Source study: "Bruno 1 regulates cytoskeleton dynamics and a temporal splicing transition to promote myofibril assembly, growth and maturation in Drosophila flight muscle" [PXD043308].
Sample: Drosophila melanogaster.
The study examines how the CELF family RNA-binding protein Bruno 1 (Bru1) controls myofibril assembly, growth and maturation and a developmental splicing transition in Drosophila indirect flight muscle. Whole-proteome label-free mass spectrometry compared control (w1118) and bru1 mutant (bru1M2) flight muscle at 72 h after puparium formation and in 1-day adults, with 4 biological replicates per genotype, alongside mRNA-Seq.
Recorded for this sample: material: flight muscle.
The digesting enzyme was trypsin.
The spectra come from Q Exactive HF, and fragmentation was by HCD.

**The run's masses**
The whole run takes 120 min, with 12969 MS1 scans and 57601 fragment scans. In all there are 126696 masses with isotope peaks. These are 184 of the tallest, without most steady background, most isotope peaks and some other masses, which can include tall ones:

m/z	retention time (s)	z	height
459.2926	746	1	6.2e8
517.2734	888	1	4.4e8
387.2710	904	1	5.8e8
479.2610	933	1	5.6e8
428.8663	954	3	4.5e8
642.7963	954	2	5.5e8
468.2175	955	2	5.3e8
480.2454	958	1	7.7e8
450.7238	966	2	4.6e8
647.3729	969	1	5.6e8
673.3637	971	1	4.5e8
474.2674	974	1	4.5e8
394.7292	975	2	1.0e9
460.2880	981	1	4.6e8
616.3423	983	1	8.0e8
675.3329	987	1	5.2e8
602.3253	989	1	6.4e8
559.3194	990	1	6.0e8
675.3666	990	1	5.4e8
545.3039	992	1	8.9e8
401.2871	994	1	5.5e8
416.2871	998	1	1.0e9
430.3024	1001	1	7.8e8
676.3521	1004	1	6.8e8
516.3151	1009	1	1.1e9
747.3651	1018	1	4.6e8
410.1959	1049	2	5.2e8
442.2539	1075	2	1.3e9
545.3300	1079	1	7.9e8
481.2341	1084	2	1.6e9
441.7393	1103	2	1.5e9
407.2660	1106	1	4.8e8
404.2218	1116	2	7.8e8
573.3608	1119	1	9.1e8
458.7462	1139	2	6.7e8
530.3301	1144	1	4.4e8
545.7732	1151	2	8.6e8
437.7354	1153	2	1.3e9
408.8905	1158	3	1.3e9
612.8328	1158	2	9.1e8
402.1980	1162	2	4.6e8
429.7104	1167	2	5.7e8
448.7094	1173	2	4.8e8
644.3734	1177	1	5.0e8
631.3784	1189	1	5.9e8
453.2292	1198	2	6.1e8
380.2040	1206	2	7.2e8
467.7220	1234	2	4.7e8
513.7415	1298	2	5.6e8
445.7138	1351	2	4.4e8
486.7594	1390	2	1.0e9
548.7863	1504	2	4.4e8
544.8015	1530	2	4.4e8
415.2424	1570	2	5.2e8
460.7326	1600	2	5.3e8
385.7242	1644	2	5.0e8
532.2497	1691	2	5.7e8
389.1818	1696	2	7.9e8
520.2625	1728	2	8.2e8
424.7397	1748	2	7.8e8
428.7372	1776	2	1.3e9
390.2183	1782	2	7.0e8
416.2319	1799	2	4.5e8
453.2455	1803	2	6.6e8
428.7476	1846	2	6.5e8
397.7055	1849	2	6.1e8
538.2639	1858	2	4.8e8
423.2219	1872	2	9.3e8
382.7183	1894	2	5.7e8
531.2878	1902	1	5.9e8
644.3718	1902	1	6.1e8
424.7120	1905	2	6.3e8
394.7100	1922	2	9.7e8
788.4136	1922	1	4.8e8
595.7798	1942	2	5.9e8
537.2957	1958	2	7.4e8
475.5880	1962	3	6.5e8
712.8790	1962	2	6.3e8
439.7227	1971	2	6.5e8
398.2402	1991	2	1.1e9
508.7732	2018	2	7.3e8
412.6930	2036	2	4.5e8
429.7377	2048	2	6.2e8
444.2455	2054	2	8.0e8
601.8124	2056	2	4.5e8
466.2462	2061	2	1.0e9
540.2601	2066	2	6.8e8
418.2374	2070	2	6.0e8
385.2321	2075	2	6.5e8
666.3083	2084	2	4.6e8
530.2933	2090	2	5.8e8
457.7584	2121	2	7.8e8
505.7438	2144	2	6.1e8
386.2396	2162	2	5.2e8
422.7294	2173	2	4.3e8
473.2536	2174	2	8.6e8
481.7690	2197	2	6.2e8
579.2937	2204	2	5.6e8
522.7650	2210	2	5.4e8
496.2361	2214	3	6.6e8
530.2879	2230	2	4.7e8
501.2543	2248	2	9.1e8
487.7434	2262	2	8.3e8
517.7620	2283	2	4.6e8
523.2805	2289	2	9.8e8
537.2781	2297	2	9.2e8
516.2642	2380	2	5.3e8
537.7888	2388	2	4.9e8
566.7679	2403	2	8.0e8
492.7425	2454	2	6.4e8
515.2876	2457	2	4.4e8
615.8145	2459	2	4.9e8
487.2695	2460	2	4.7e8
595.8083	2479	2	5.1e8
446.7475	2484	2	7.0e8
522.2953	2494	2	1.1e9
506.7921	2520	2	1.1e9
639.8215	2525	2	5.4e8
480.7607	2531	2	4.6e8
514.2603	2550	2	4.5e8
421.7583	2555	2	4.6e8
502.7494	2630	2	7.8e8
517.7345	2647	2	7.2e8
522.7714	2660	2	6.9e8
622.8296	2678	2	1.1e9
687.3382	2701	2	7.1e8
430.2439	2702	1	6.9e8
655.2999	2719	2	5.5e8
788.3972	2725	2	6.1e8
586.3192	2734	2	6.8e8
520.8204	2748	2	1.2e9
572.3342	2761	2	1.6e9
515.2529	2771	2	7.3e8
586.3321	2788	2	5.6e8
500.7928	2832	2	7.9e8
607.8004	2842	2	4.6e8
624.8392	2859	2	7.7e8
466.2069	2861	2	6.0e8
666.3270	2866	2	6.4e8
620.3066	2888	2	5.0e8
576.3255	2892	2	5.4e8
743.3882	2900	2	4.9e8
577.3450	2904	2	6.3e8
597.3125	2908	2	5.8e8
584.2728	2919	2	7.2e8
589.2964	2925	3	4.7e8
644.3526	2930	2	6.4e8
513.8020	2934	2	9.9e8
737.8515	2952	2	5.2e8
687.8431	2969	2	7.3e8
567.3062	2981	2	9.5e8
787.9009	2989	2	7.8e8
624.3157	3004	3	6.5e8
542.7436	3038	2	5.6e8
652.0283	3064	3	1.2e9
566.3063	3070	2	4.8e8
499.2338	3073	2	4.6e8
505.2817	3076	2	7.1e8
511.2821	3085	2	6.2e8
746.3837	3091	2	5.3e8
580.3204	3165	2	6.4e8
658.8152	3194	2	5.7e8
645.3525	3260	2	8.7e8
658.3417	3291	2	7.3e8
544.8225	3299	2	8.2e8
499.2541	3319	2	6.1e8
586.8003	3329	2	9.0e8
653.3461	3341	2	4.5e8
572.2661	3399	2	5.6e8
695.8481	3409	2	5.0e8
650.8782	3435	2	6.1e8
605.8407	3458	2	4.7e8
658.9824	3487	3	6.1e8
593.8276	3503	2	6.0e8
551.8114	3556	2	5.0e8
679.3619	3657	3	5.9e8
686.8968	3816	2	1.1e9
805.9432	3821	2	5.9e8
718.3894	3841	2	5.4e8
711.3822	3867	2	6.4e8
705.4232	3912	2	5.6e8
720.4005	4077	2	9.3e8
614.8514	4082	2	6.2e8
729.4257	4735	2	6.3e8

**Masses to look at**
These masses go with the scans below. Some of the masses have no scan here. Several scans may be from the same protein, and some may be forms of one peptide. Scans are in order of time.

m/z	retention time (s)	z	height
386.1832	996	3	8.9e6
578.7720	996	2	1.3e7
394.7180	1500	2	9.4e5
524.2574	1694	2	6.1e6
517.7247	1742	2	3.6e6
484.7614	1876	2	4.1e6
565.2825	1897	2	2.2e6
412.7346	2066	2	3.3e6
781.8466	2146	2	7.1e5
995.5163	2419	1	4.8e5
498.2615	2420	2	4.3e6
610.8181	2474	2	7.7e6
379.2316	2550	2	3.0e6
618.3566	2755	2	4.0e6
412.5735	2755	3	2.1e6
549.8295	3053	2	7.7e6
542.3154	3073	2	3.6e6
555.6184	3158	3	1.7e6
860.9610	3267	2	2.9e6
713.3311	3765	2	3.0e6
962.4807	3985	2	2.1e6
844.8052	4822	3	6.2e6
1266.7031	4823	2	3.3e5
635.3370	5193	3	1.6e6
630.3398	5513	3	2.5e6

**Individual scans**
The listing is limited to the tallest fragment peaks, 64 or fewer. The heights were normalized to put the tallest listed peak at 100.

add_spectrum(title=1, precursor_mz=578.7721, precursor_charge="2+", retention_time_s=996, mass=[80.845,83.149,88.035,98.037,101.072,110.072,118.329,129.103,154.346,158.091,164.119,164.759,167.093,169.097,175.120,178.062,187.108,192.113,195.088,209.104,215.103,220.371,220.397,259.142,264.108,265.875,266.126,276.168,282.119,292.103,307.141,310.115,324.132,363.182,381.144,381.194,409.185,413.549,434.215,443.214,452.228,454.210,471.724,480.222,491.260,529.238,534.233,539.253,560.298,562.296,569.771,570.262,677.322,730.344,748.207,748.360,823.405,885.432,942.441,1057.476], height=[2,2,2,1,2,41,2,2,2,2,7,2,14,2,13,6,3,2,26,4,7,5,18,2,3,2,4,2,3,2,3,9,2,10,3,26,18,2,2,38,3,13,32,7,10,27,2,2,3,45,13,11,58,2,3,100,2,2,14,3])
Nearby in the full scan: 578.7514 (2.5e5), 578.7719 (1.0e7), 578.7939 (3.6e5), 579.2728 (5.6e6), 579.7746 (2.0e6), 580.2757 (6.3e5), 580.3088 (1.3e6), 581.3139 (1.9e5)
Top hit: VDGHADAQSTR, probability 0.99
From: Terribly reduced optic lobes, isoform BD (trol, A0ACD4DAU3)
Fragment assignments: 101.07 [immonium Q], 110.07 [immonium H], 158.09 [y1-NH3], 167.09 [internal-GH-CO], 175.12 [y1], 187.11 [a2], 195.09 [internal-GH], 209.10 [internal-HA], 215.10 [b2], 259.14 [y2-NH3], 266.13 [internal-GHA], 276.17 [y2], 310.12 [internal-DGH], 324.13 [internal-HAD], 409.19 [b4], 443.21 [y8++], 452.23 [a5], 471.72 [y9++], 480.22 [b5], 491.26 [y4], 529.24 [y10++], 562.30 [y5], 569.77 [parent-H2O++], 570.26 [parent-NH3++], 677.32 [y6], 730.34 [y7-H2O], 748.36 [y7], 942.44 [y9], 1057.48 [y10]

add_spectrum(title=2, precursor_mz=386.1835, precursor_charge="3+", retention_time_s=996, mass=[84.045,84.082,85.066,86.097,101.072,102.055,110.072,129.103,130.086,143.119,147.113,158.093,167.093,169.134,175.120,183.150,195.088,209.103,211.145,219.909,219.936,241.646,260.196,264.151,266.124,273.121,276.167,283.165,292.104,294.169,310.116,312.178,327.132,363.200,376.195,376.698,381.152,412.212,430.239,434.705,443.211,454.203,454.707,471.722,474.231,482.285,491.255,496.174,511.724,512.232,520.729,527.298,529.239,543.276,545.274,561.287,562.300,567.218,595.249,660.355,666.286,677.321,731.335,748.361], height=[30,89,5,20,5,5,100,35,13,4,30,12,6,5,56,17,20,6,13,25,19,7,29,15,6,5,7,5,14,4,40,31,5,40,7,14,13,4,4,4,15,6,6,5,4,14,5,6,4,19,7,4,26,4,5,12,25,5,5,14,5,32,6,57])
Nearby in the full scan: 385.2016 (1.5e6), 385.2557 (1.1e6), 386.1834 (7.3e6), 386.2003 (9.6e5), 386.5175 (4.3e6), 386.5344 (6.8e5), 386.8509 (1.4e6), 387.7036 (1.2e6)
The same neutral mass as scan 1, in a different charge state and at about the same time. Recurring here: that scan's y2, y4, y5, y6, y7, y8++, y9++ and y10++.
Top hit: VDGHADAQSTR, probability 0.99
From: Terribly reduced optic lobes, isoform BD (trol, A0ACD4DAU3)
Fragment assignments: 84.05 [immonium Q-NH3], 101.07 [immonium Q], 110.07 [immonium H], 158.09 [y1-NH3], 175.12 [y1], 266.12 [internal-GHA], 276.17 [y2], 310.12 [internal-DGH], 363.20 [y3], 381.15 [internal-DGHA], 434.71 [y8-NH3++], 443.21 [y8++], 471.72 [y9++], 474.23 [y4-NH3], 491.26 [y4], 520.73 [y10-NH3++], 529.24 [y10++], 545.27 [y5-NH3], 562.30 [y5], 595.25 [b6], 666.29 [b7], 677.32 [y6], 731.34 [y7-NH3], 748.36 [y7]

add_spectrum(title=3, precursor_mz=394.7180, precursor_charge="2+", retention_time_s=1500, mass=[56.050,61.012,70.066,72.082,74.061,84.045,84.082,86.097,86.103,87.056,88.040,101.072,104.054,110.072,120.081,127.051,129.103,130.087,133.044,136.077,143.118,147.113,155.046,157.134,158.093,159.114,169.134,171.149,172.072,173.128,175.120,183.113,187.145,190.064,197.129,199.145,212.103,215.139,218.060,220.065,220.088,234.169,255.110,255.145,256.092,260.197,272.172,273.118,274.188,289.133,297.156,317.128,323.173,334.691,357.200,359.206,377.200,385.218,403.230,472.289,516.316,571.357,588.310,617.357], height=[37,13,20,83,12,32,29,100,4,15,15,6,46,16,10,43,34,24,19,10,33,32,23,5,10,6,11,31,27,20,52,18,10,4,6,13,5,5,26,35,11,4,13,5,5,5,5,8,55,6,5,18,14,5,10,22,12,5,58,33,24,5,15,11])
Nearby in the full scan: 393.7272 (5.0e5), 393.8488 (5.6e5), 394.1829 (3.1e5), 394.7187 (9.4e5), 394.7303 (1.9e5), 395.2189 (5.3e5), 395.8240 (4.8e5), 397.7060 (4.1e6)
Top hit: GNTLEVR, probability 0.99
From: Terribly reduced optic lobes, isoform BD (trol, A0ACD4DAU3)
Fragment assignments: 72.08 [immonium V], 74.06 [immonium T], 84.05 [immonium E-H2O], 86.10 [immonium L/I], 87.06 [immonium N], 155.05 [b2-NH3], 158.09 [y1-NH3], 172.07 [b2], 175.12 [y1], 255.11 [b3-H2O], 256.09 [b3-NH3], 273.12 [b3], 274.19 [y2], 357.20 [y6-H2O++], 385.22 [y3-H2O], 403.23 [y3], 516.32 [y4], 617.36 [y5]

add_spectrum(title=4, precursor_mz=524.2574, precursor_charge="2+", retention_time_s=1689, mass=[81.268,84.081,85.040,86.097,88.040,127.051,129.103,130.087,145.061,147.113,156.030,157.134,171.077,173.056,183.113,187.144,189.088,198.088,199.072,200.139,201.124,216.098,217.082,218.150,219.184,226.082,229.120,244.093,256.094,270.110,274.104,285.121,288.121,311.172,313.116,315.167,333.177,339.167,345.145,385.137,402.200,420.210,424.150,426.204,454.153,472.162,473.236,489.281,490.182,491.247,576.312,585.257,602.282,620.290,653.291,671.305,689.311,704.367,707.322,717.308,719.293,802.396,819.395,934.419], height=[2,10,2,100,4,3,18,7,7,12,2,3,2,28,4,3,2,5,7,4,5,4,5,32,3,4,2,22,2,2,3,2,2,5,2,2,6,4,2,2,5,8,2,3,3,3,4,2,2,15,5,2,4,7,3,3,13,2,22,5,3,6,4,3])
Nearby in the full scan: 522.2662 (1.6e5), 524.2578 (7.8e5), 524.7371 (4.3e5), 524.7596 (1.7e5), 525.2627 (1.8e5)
Top hit: LDDQSSNLR, probability 0.99
From: Terribly reduced optic lobes, isoform BD (trol, A0ACD4DAU3)
Fragment assignments: 86.10 [immonium L/I], 88.04 [immonium D], 201.12 [a2], 229.12 [b2], 315.17 [internal-SNL], 402.20 [internal-SSNL], 489.28 [y4], 576.31 [y5], 704.37 [y6], 819.40 [y7], 934.42 [y8]

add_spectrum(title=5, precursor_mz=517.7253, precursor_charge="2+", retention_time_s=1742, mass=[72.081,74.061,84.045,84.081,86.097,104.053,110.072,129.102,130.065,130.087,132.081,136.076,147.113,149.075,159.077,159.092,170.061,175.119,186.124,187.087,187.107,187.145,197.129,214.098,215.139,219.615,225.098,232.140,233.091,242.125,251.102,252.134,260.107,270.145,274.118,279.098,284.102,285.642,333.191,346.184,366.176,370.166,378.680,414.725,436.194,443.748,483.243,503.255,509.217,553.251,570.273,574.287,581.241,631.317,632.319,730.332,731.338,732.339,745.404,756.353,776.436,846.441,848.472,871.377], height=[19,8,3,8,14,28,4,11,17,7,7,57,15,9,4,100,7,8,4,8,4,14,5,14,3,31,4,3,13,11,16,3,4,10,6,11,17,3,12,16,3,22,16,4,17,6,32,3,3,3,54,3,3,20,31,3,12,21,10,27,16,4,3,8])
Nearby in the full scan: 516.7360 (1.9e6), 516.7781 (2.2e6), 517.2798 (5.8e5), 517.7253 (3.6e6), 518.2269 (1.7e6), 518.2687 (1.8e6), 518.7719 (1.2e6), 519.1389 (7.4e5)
Top hit: YDWSHNGR, probability 0.99
From: Terribly reduced optic lobes, isoform BD (trol, A0ACD4DAU3)
Fragment assignments: 110.07 [immonium H], 136.08 [immonium Y], 159.09 [immonium W], 175.12 [y1], 225.10 [internal-SH], 232.14 [y2], 242.13 [y4++], 251.10 [a2], 274.12 [internal-WS], 279.10 [b2], 285.64 [y5++], 346.18 [y3], 370.17 [y6-NH3++], 378.68 [y6++], 436.19 [y7++], 483.24 [y4], 509.22 [parent-NH3++], 553.25 [y5-NH3], 570.27 [y5], 756.35 [y6], 871.38 [y7]

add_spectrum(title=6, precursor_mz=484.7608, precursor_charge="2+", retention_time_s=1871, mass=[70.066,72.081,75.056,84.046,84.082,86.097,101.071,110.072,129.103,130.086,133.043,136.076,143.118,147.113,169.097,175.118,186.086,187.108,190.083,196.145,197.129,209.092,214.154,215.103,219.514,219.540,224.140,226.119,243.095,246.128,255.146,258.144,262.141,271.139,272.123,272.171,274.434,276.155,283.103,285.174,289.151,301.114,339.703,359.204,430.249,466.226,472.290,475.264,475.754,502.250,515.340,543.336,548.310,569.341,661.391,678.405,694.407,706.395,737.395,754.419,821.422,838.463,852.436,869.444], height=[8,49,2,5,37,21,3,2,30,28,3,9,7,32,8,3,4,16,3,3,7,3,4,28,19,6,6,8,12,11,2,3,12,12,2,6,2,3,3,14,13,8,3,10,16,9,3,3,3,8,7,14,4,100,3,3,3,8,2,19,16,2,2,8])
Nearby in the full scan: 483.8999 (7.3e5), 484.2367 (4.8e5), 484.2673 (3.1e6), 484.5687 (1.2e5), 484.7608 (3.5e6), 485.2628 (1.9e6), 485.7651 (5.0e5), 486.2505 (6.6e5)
Top hit: VDGQPLSPR, probability 0.99
From: Terribly reduced optic lobes, isoform BD (trol, A0ACD4DAU3)
Fragment assignments: 70.07 [immonium P], 72.08 [immonium V], 84.05 [immonium Q-NH3], 86.10 [immonium L/I], 101.07 [immonium Q], 175.12 [y1], 186.09 [internal-GQ], 187.11 [a2], 215.10 [b2], 226.12 [internal-QP], 255.15 [y2-NH3], 272.12 [b3], 272.17 [y2], 285.17 [y5++], 301.11 [internal-DGQ], 359.20 [y3], 472.29 [y4], 475.75 [parent-H2O++], 569.34 [y5], 737.40 [y7-NH3], 754.42 [y7], 869.44 [y8]

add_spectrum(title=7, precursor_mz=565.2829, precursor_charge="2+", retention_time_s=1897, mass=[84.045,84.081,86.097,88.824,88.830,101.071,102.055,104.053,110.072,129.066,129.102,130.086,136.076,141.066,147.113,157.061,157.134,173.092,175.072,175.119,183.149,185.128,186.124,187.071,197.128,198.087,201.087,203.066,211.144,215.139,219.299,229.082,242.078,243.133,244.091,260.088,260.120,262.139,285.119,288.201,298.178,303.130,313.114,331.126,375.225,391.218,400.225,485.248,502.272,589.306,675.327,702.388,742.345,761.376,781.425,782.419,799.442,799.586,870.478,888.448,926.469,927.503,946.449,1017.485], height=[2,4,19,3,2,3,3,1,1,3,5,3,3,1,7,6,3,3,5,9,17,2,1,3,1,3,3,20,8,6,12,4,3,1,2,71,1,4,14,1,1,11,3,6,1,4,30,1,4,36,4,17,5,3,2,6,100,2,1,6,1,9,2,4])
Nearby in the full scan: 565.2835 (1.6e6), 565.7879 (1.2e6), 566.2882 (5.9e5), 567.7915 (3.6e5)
Top hit: SDGAPLSNNVR, probability 0.99
From: Terribly reduced optic lobes, isoform BD (trol, A0ACD4DAU3)
Fragment assignments: 86.10 [immonium L/I], 101.07 [internal-GA-CO], 129.07 [internal-GA], 175.07 [a2], 175.12 [y1], 183.15 [internal-PL-CO], 203.07 [b2], 211.14 [internal-PL], 242.08 [b3-H2O], 244.09 [internal-DGA], 260.09 [b3], 298.18 [internal-PLS], 303.13 [a4], 313.11 [b4-H2O], 331.13 [b4], 391.22 [y7-H2O++], 400.23 [y7++], 485.25 [y4-NH3], 502.27 [y4], 589.31 [y5], 702.39 [y6], 781.43 [y7-H2O], 782.42 [y7-NH3], 799.44 [y7], 870.48 [y8], 927.50 [y9]

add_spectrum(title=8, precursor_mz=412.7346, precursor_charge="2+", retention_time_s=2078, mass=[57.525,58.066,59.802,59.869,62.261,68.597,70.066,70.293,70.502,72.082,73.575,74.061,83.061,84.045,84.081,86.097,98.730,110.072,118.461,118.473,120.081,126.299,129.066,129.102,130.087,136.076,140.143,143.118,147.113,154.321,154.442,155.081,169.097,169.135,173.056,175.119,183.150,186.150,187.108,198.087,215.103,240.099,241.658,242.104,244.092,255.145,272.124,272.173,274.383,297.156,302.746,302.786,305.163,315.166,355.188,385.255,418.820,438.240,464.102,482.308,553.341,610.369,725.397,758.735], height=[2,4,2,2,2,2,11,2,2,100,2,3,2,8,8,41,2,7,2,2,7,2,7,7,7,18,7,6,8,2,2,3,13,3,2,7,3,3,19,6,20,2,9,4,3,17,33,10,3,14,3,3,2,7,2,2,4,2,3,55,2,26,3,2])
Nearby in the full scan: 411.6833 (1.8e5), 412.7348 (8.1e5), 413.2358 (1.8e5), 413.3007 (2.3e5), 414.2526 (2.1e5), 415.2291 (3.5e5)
Top hit: VDGAPLPR, probability 0.99
From: Terribly reduced optic lobes, isoform BD (trol, A0ACD4DAU3)
Fragment assignments: 70.07 [immonium P], 72.08 [immonium V], 86.10 [immonium L/I], 129.07 [internal-GA], 169.10 [internal-AP], 173.06 [internal-DG], 175.12 [y1], 187.11 [a2], 215.10 [b2], 241.66 [y4++], 244.09 [internal-DGA], 255.15 [y2-NH3], 272.12 [b3], 272.17 [y2], 385.26 [y3], 482.31 [y4], 553.34 [y5], 610.37 [y6], 725.40 [y7]

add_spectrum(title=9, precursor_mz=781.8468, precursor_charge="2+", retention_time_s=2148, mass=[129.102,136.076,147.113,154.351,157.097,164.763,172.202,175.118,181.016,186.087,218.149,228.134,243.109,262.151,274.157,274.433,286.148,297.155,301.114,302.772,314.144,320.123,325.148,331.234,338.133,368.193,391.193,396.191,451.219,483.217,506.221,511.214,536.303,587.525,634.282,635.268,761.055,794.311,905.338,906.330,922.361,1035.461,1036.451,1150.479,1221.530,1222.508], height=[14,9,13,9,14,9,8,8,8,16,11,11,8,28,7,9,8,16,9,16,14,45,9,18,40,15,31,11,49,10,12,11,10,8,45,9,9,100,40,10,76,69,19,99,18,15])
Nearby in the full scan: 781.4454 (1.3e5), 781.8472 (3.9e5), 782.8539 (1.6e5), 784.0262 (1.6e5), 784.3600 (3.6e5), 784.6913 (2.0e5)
Top hit: VGANADLQC(+57.02)GADESR, probability 0.99
From: Terribly reduced optic lobes, isoform BD (trol, A0ACD4DAU3)
Fragment assignments: 129.10 [a2], 157.10 [b2], 175.12 [y1], 186.09 [internal-AN], 228.13 [b3], 243.11 [internal-GAN], 262.15 [y2], 301.11 [internal-NAD], 314.14 [internal-GANA], 325.15 [b4-NH3], 391.19 [y3], 396.19 [b5-NH3], 506.22 [y4], 511.21 [b6-NH3], 634.28 [y6], 794.31 [y7], 905.34 [y8-NH3], 922.36 [y8], 1035.46 [y9], 1150.48 [y10]

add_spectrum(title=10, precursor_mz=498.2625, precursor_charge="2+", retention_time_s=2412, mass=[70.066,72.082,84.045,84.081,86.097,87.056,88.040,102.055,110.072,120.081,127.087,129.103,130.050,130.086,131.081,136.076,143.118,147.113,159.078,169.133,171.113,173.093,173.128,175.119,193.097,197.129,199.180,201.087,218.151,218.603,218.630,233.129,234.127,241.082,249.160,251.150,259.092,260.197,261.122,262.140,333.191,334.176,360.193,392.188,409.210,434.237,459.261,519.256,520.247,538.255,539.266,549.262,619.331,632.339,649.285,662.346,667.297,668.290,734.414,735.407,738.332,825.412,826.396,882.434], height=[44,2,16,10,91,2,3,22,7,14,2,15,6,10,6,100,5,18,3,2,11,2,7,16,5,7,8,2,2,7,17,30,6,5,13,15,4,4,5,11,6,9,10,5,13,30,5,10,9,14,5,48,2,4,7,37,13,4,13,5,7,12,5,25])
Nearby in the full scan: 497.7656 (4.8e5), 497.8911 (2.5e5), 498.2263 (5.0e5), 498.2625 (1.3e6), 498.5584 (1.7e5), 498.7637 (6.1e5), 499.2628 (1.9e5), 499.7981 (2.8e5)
Top hit: LGYLDSTAR, probability 0.99
From: Terribly reduced optic lobes, isoform BD (trol, A0ACD4DAU3)
Fragment assignments: 86.10 [immonium L/I], 88.04 [immonium D], 136.08 [immonium Y], 143.12 [a2], 171.11 [b2], 173.09 [internal-TA], 175.12 [y1], 334.18 [b3], 434.24 [y4], 549.26 [y5], 662.35 [y6], 825.41 [y7], 882.43 [y8]

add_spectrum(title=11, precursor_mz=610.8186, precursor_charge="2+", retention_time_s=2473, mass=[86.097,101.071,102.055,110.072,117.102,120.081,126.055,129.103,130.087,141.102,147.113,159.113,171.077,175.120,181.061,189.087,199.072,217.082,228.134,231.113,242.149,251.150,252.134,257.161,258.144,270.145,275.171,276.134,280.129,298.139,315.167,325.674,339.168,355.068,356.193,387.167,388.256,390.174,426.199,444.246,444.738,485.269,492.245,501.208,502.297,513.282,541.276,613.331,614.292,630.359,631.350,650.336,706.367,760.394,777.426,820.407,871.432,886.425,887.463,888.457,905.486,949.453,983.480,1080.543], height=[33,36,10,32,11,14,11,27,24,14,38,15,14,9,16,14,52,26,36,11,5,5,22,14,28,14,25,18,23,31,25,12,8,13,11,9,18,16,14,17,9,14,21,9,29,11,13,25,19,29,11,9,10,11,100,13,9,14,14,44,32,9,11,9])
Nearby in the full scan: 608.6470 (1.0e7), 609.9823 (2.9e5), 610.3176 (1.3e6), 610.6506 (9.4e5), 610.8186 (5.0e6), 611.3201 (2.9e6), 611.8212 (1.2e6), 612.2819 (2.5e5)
Top hit: ESVQFQNLQK, probability 0.99
From: Terribly reduced optic lobes, isoform BD (trol, A0ACD4DAU3)
Fragment assignments: 86.10 [immonium L/I], 101.07 [immonium Q], 102.06 [a1], 120.08 [immonium F], 129.10 [y1-H2O], 130.09 [y1-NH3], 147.11 [y1], 189.09 [a2], 199.07 [b2-H2O], 217.08 [b2], 228.13 [internal-VQ], 242.15 [internal-LQ], 257.16 [y2-H2O], 258.14 [y2-NH3], 275.17 [y2], 276.13 [internal-QF], 298.14 [b3-H2O], 315.17 [internal-SVQ], 356.19 [internal-QNL], 388.26 [y3], 390.17 [internal-FQN], 426.20 [b4-H2O], 485.27 [y4-NH3], 502.30 [y4], 613.33 [y5-NH3], 630.36 [y5], 760.39 [y6-NH3], 777.43 [y6], 888.46 [y7-NH3], 905.49 [y7]

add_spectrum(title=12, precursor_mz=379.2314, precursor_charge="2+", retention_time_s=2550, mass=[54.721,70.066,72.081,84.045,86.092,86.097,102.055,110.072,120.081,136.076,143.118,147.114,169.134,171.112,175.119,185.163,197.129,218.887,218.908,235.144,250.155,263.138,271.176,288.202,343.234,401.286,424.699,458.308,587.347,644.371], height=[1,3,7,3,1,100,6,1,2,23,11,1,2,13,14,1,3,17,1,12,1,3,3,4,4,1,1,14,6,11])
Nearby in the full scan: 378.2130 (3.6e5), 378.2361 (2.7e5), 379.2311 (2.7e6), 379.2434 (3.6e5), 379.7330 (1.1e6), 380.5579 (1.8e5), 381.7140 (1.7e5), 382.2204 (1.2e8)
Top hit: LGEGILR, probability 0.99
From: Terribly reduced optic lobes, isoform BD (trol, A0ACD4DAU3)
Fragment assignments: 84.05 [immonium E-H2O], 86.10 [immonium L/I], 102.06 [immonium E], 143.12 [a2], 171.11 [b2], 175.12 [y1], 271.18 [y2-NH3], 288.20 [y2], 401.29 [y3], 458.31 [y4], 587.35 [y5], 644.37 [y6]

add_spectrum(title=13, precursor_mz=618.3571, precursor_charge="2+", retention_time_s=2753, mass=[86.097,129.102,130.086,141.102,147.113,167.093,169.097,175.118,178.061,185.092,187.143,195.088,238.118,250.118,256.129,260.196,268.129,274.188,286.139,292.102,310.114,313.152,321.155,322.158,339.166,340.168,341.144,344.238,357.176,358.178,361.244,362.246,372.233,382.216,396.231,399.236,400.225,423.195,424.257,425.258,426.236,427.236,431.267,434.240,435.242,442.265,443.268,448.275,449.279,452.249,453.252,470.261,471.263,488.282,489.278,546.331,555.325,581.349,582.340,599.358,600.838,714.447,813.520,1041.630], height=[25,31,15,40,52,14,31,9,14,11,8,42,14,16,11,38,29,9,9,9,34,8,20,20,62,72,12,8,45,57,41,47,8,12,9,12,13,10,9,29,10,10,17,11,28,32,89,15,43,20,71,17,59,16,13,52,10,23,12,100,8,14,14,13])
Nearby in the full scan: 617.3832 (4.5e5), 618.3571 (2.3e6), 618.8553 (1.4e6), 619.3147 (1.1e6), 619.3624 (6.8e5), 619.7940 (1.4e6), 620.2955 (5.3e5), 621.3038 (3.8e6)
Top hit: GHDIVLIGNGLK, probability 0.99
From: Terribly reduced optic lobes, isoform BD (trol, A0ACD4DAU3)
Fragment assignments: 86.10 [immonium L/I], 129.10 [y1-H2O], 130.09 [y1-NH3], 147.11 [y1], 167.09 [a2], 195.09 [b2], 260.20 [y2], 292.10 [b3-H2O], 310.11 [b3], 423.20 [b4], 488.28 [y5], 714.45 [y7], 813.52 [y8], 1041.63 [y10]

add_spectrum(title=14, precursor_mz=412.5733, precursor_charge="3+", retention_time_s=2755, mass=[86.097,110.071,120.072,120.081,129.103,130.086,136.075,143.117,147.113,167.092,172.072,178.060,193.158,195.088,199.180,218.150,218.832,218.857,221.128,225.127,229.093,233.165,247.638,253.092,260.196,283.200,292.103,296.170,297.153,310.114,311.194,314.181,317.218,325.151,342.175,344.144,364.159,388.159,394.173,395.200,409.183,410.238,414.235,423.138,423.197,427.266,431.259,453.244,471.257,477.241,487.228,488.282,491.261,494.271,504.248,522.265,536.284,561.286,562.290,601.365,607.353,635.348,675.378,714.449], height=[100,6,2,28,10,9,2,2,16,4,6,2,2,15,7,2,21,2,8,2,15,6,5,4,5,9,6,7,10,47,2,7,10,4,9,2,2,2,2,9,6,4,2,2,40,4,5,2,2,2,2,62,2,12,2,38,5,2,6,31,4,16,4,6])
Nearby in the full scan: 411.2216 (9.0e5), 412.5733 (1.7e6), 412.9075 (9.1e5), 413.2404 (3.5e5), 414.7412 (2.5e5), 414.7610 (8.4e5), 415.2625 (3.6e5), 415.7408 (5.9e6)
The same neutral mass as scan 13, at another charge and at about the same time. The peaks in common include scan 13's b2, b3, b4, y1, y2, y5 and y7.
Top hit: GHDIVLIGNGLK, probability 0.99
From: Terribly reduced optic lobes, isoform BD (trol, A0ACD4DAU3)
Fragment assignments: 86.10 [immonium L/I], 110.07 [immonium H], 129.10 [y1-H2O], 130.09 [y1-NH3], 147.11 [y1], 167.09 [a2], 172.07 [internal-GN], 195.09 [b2], 229.09 [internal-GNG], 253.09 [internal-HD], 260.20 [y2], 292.10 [b3-H2O], 310.11 [b3], 317.22 [y3], 342.18 [internal-IGNG], 395.20 [a4], 414.24 [y4-NH3], 423.20 [b4], 431.26 [y4], 471.26 [y5-NH3], 488.28 [y5], 494.27 [a5], 522.27 [b5], 601.37 [y6], 607.35 [a6], 635.35 [b6], 714.45 [y7]

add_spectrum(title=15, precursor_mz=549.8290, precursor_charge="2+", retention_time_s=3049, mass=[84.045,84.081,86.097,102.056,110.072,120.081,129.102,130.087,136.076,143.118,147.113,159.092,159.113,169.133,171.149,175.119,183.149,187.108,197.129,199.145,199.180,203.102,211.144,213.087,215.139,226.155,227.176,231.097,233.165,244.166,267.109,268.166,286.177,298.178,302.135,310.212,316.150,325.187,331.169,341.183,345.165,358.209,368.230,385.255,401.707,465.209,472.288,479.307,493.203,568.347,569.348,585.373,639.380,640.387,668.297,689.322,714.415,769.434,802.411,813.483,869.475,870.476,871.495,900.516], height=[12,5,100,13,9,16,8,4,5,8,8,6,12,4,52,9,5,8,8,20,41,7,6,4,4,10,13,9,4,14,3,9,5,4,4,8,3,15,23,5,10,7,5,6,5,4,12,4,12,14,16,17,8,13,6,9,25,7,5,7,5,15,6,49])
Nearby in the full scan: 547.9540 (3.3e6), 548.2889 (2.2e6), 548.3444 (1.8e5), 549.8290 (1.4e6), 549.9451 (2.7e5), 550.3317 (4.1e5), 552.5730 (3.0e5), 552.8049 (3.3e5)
Top hit: VVSVELSPLR, probability 0.99
From: Terribly reduced optic lobes, isoform BD (trol, A0ACD4DAU3)
Fragment assignments: 84.05 [immonium E-H2O], 86.10 [immonium L/I], 102.06 [immonium E], 159.11 [internal-VS-CO], 171.15 [a2], 175.12 [y1], 183.15 [internal-PL-CO], 187.11 [internal-VS], 199.15 [b2], 211.14 [internal-PL], 268.17 [b3-H2O], 286.18 [b3], 298.18 [internal-LSP], 316.15 [internal-SVE], 368.23 [y3-NH3], 385.26 [y3], 472.29 [y4], 568.35 [y5-NH3], 585.37 [y5], 813.48 [y7], 900.52 [y8]

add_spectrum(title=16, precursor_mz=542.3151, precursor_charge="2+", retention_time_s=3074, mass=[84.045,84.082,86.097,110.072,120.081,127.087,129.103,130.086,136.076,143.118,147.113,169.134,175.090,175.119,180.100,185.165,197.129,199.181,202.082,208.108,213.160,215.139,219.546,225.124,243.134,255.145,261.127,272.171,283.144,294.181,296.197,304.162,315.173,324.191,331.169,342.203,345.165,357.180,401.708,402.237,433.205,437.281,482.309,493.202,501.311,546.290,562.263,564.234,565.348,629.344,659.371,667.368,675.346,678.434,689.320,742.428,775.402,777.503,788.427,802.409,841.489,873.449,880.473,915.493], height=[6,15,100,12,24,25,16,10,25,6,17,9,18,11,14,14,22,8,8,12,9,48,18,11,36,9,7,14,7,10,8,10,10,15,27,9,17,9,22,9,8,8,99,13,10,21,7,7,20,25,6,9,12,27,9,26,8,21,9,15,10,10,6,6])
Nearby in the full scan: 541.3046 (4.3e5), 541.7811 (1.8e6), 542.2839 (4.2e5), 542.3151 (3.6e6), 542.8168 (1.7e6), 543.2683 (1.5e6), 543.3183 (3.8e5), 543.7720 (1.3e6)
Top hit: ELVLM(+15.99)PLPR, probability 0.99
From: Terribly reduced optic lobes, isoform BD (trol, A0ACD4DAU3)
Fragment assignments: 84.05 [immonium E-H2O], 86.10 [immonium L/I], 175.12 [y1], 185.17 [internal-LV-CO], 213.16 [internal-LV], 215.14 [a2], 225.12 [b2-H2O], 243.13 [b2], 255.15 [y2-NH3], 261.13 [internal-LM(+15.99)], 272.17 [y2], 315.17 [y5++], 324.19 [b3-H2O], 342.20 [b3], 482.31 [y4], 565.35 [y5-CH4SO], 629.34 [y5], 678.43 [y6-CH4SO], 742.43 [y6], 841.49 [y7]

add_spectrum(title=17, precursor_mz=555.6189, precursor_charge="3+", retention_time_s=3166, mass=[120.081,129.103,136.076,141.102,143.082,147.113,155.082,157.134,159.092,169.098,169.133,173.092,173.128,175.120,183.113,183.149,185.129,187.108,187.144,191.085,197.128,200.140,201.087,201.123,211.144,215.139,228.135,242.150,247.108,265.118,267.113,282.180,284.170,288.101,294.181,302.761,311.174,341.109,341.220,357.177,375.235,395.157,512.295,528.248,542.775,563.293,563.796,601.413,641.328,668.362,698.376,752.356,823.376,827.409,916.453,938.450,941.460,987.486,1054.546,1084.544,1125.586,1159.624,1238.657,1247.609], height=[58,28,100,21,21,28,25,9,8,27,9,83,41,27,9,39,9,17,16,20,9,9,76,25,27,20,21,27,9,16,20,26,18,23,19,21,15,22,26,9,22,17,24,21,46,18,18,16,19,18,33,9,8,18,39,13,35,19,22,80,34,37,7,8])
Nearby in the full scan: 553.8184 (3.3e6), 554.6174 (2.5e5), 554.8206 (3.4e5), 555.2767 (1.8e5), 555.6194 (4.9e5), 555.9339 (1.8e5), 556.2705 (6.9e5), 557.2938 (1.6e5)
Top hit: AEEPLALNEWHTVR, probability 0.99
From: Terribly reduced optic lobes, isoform BD (trol, A0ACD4DAU3)
Fragment assignments: 159.09 [immonium W], 173.09 [a2], 175.12 [y1], 201.09 [b2], 282.18 [internal-PLA], 357.18 [internal-LNE], 375.24 [y3], 512.30 [y4], 563.29 [y9++], 563.80 [y9++ 13C], 668.36 [y11++], 698.38 [y5], 827.41 [y6], 941.46 [y7], 1054.55 [y8], 1125.59 [y9], 1238.66 [y10]

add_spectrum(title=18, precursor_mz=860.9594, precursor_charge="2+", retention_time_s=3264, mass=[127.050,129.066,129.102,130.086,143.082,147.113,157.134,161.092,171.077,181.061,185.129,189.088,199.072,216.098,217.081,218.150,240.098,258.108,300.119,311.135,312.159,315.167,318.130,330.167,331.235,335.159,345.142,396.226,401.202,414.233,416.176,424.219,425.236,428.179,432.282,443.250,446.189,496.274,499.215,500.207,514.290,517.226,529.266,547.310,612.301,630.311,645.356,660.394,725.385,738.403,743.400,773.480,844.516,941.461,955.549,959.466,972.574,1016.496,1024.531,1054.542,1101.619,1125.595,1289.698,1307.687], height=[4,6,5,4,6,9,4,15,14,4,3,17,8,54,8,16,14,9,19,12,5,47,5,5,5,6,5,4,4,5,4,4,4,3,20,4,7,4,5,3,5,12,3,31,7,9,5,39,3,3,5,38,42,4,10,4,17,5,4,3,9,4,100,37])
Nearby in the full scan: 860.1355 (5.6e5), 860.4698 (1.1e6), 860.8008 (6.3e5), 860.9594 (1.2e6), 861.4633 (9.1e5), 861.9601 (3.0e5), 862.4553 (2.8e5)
Top hit: SQVVPSVANTYSVEIK, probability 0.90
From: Terribly reduced optic lobes, isoform BD (trol, A0ACD4DAU3)
Fragment assignments: 129.10 [y1-H2O], 130.09 [y1-NH3], 147.11 [y1], 199.07 [b2-NH3], 216.10 [b2], 315.17 [b3], 396.23 [b4-H2O], 414.23 [b4], 738.40 [y6], 1024.53 [y9], 1307.69 [y12]

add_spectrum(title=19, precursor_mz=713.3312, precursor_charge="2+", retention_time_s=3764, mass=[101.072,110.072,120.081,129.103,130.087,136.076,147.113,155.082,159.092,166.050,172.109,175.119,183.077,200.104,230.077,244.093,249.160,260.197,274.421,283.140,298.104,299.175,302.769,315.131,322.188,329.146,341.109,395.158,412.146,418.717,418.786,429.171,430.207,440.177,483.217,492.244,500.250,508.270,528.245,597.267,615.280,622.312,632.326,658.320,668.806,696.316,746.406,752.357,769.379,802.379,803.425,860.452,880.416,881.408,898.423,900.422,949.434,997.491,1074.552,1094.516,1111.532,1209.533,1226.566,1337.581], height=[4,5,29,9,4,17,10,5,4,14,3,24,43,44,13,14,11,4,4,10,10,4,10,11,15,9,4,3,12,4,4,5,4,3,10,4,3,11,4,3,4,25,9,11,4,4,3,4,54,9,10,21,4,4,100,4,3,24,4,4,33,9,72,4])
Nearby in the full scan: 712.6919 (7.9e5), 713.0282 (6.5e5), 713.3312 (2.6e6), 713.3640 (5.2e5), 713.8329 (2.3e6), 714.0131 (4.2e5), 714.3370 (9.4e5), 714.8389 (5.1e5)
Top hit: AQDNVEFNWFR, probability 0.99
From: Terribly reduced optic lobes, isoform BD (trol, A0ACD4DAU3)
Fragment assignments: 101.07 [immonium Q], 120.08 [immonium F], 159.09 [immonium W], 172.11 [a2], 175.12 [y1], 183.08 [b2-NH3], 200.10 [b2], 230.08 [internal-DN], 244.09 [internal-QD], 298.10 [b3-NH3], 315.13 [b3], 322.19 [y2], 329.15 [internal-DNV], 412.15 [b4-NH3], 429.17 [b4], 500.25 [a5], 508.27 [y3], 528.25 [b5], 622.31 [y4], 668.81 [y10-H2O++], 752.36 [y5-NH3], 769.38 [y5], 880.42 [y6-H2O], 898.42 [y6], 997.49 [y7], 1094.52 [y8-NH3], 1111.53 [y8], 1209.53 [y9-NH3], 1226.57 [y9]
Probable second peptide in the scan: LYGGEPANFLDVGGGATAEAVK [z=3] - 147.11 [y1], 746.41 [y8], 802.38 [b8], 803.43 [y9], 860.45 [y10], 1074.55 [y12]

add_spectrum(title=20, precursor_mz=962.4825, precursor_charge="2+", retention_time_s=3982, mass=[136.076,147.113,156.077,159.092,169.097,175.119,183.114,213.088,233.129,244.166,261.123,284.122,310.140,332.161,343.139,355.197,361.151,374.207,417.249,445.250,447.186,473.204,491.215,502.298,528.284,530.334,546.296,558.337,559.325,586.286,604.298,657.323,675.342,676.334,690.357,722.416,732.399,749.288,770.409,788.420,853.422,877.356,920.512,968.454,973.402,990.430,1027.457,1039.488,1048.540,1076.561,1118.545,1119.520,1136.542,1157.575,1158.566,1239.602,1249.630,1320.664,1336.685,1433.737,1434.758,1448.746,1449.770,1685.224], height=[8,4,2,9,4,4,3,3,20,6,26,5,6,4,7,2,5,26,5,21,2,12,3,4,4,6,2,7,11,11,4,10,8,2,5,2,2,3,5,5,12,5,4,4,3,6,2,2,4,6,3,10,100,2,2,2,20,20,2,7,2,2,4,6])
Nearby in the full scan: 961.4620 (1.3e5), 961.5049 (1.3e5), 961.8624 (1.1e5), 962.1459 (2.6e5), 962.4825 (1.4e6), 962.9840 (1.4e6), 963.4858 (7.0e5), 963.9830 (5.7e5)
Top hit: ETPYLALPADYMGNQLK, probability 0.99
From: Terribly reduced optic lobes, isoform BD (trol, A0ACD4DAU3)
Fragment assignments: 136.08 [immonium Y], 147.11 [y1], 169.10 [internal-PA], 213.09 [b2-H2O], 233.13 [internal-PY-CO], 261.12 [internal-PY], 284.12 [internal-PAD], 310.14 [b3-H2O], 374.21 [internal-PYL], 447.19 [internal-PADY], 473.20 [b4-H2O], 491.22 [b4], 502.30 [y4], 559.33 [y5], 586.29 [b5-H2O], 604.30 [b5], 657.32 [b6-H2O], 675.34 [b6], 690.36 [y6], 770.41 [b7-H2O], 788.42 [b7], 853.42 [y7], 968.45 [y8], 1039.49 [y9], 1119.52 [y10-NH3], 1136.54 [y10], 1249.63 [y11], 1320.66 [y12], 1433.74 [y13]

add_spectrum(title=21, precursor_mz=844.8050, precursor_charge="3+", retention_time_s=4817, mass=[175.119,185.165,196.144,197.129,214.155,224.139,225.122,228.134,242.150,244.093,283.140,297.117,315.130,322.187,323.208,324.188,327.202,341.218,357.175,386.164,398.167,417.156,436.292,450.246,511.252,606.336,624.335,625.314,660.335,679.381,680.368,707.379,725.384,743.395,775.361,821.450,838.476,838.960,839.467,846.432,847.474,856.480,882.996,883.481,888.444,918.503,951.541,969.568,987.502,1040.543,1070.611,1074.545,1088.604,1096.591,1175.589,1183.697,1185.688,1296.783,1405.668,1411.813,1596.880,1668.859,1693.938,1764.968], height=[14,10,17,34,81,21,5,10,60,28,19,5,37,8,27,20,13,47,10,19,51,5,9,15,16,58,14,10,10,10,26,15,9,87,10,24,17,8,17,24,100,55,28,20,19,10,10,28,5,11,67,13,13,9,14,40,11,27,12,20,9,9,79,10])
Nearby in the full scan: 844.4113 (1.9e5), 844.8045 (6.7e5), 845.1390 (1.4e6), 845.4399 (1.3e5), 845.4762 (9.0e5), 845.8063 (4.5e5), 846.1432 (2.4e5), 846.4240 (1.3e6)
Top hit: QIVINEAAPGQDLLTLLHGVQFR, probability 0.99
From: Terribly reduced optic lobes, isoform BD (trol, A0ACD4DAU3)
Fragment assignments: 175.12 [y1], 214.16 [a2], 224.14 [b2-H2O], 225.12 [b2-NH3], 228.13 [internal-IN], 242.15 [b2], 244.09 [internal-NE], 283.14 [internal-PGQ], 297.12 [internal-NEA-H2O], 315.13 [internal-NEA], 322.19 [y2], 323.21 [b3-H2O], 324.19 [b3-NH3], 327.20 [internal-VIN], 341.22 [b3], 357.18 [internal-INE], 386.16 [internal-NEAA], 398.17 [internal-PGQD], 436.29 [b4-H2O], 450.25 [y3], 511.25 [internal-PGQDL], 606.34 [y5], 624.34 [internal-PGQDLL], 679.38 [b6-H2O], 680.37 [b6-NH3], 743.40 [y6], 821.45 [b8-H2O], 838.48 [y15-H2O++], 838.96 [y15-NH3++], 839.47 [b8], 847.47 [y15++], 856.48 [y7], 883.00 [y16++], 918.50 [y17++], 969.57 [y8], 1070.61 [y9], 1096.59 [y20++], 1183.70 [y10], 1296.78 [y11], 1411.81 [y12], 1596.88 [y14], 1693.94 [y15], 1764.97 [y16]

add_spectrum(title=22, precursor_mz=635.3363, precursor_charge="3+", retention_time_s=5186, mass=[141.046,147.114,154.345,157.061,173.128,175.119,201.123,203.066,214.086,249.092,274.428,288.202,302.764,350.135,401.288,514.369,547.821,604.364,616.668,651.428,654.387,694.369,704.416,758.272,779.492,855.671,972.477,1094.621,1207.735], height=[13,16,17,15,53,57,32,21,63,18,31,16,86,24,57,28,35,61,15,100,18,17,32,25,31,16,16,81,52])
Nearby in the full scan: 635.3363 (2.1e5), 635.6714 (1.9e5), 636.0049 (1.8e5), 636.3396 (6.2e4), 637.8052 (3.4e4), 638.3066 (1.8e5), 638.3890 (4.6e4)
Top hit: SDFM(+15.99)TVLSDLQHILIR, probability 0.99
From: Terribly reduced optic lobes, isoform BD (trol, A0ACD4DAU3)
Fragment assignments: 173.13 [internal-TV-CO], 175.12 [y1], 201.12 [internal-TV], 203.07 [b2], 249.09 [internal-M(+15.99)T], 288.20 [y2], 350.14 [b3], 401.29 [y3], 514.37 [y4], 547.82 [y9++], 604.36 [y10++], 651.43 [y5], 704.42 [y12++], 779.49 [y6], 1094.62 [y9], 1207.74 [y10]

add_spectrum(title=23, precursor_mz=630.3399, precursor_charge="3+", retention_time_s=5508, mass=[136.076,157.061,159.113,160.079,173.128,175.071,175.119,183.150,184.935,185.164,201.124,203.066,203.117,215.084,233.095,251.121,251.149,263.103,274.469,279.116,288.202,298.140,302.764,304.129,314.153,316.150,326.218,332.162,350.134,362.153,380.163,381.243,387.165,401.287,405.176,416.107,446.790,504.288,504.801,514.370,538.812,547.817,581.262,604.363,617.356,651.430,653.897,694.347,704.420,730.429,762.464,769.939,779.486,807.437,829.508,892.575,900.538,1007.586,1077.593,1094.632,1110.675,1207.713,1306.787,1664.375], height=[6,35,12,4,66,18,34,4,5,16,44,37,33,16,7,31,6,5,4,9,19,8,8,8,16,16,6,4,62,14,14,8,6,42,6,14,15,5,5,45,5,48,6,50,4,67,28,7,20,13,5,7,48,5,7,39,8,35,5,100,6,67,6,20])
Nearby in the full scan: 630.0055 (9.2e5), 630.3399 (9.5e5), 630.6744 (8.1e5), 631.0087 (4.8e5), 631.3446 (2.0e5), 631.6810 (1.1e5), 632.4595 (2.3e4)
Top hit: SDFMTVLSDLQHILIR isolated at M+1, probability 0.99
From: Terribly reduced optic lobes, isoform BD (trol, A0ACD4DAU3)
Fragment assignments: 173.13 [internal-TV-CO], 175.07 [a2], 175.12 [y1], 201.12 [internal-TV], 203.07 [b2], 215.08 [internal-MT-H2O], 233.10 [internal-MT], 251.12 [internal-FM-CO], 251.15 [internal-HI], 263.10 [internal-DF], 279.12 [internal-FM], 288.20 [y2], 298.14 [internal-LSD-H2O], 314.15 [internal-MTV-H2O], 316.15 [internal-LSD], 326.22 [y5++], 332.16 [internal-MTV], 350.13 [b3], 362.15 [internal-FMT-H2O], 380.16 [internal-FMT], 401.29 [y3], 446.79 [y7++], 514.37 [y4], 538.81 [y9-H2O++], 547.82 [y9++], 604.36 [y10++], 651.43 [y5], 653.90 [y11++], 704.42 [y12++], 762.46 [y6-NH3], 769.94 [y13++], 779.49 [y6], 892.58 [y7], 1077.59 [y9-NH3], 1094.63 [y9], 1207.71 [y10], 1306.79 [y11]

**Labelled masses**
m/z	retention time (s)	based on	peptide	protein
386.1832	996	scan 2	VDGHADAQSTR	trol
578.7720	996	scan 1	VDGHADAQSTR	trol
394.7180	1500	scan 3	GNTLEVR	trol
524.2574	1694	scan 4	LDDQSSNLR	trol
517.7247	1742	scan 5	YDWSHNGR	trol
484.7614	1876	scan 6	VDGQPLSPR	trol
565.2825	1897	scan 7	SDGAPLSNNVR	trol
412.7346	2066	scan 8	VDGAPLPR	trol
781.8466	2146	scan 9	VGANADLQC(+57.02)GADESR	trol
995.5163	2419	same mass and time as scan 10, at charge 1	LGYLDSTAR	trol
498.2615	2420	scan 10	LGYLDSTAR	trol
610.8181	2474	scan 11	ESVQFQNLQK	trol
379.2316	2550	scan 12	LGEGILR	trol
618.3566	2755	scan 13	GHDIVLIGNGLK	trol
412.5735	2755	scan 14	GHDIVLIGNGLK	trol
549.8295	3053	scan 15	VVSVELSPLR	trol
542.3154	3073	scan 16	ELVLM(+15.99)PLPR	trol
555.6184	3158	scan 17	AEEPLALNEWHTVR	trol
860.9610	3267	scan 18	SQVVPSVANTYSVEIK	trol
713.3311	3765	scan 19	AQDNVEFNWFR	trol
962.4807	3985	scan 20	ETPYLALPADYMGNQLK	trol
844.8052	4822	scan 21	QIVINEAAPGQDLLTLLHGVQFR	trol
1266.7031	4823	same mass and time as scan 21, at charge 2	QIVINEAAPGQDLLTLLHGVQFR	trol
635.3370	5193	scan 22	SDFM(+15.99)TVLSDLQHILIR	trol
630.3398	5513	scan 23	SDFMTVLSDLQHILIR isolated at M+1	trol

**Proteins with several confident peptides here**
- Scans 1, 2, 3, 4, 5, 6, 7, 8, 9, 10, 11, 12, 13, 14, 15, 16, 17, 18, 19, 20, 21, 22 and 23: 20 peptides of Terribly reduced optic lobes, isoform BD (trol, A0ACD4DAU3). These scans cover residues 244-253, 1703-1735, 1745-1761, 1844-1852, 2170-2185, 2499-2510, 2549-2564, 2826-2836, 2917-2924, 2938-2944, 3113-3121, 3318-3325, 3365-3373, 3494-3504, 3612-3620, 3644-3654, 3710-3724, 3860-3873 and 4135-4141 of its 4489 residues.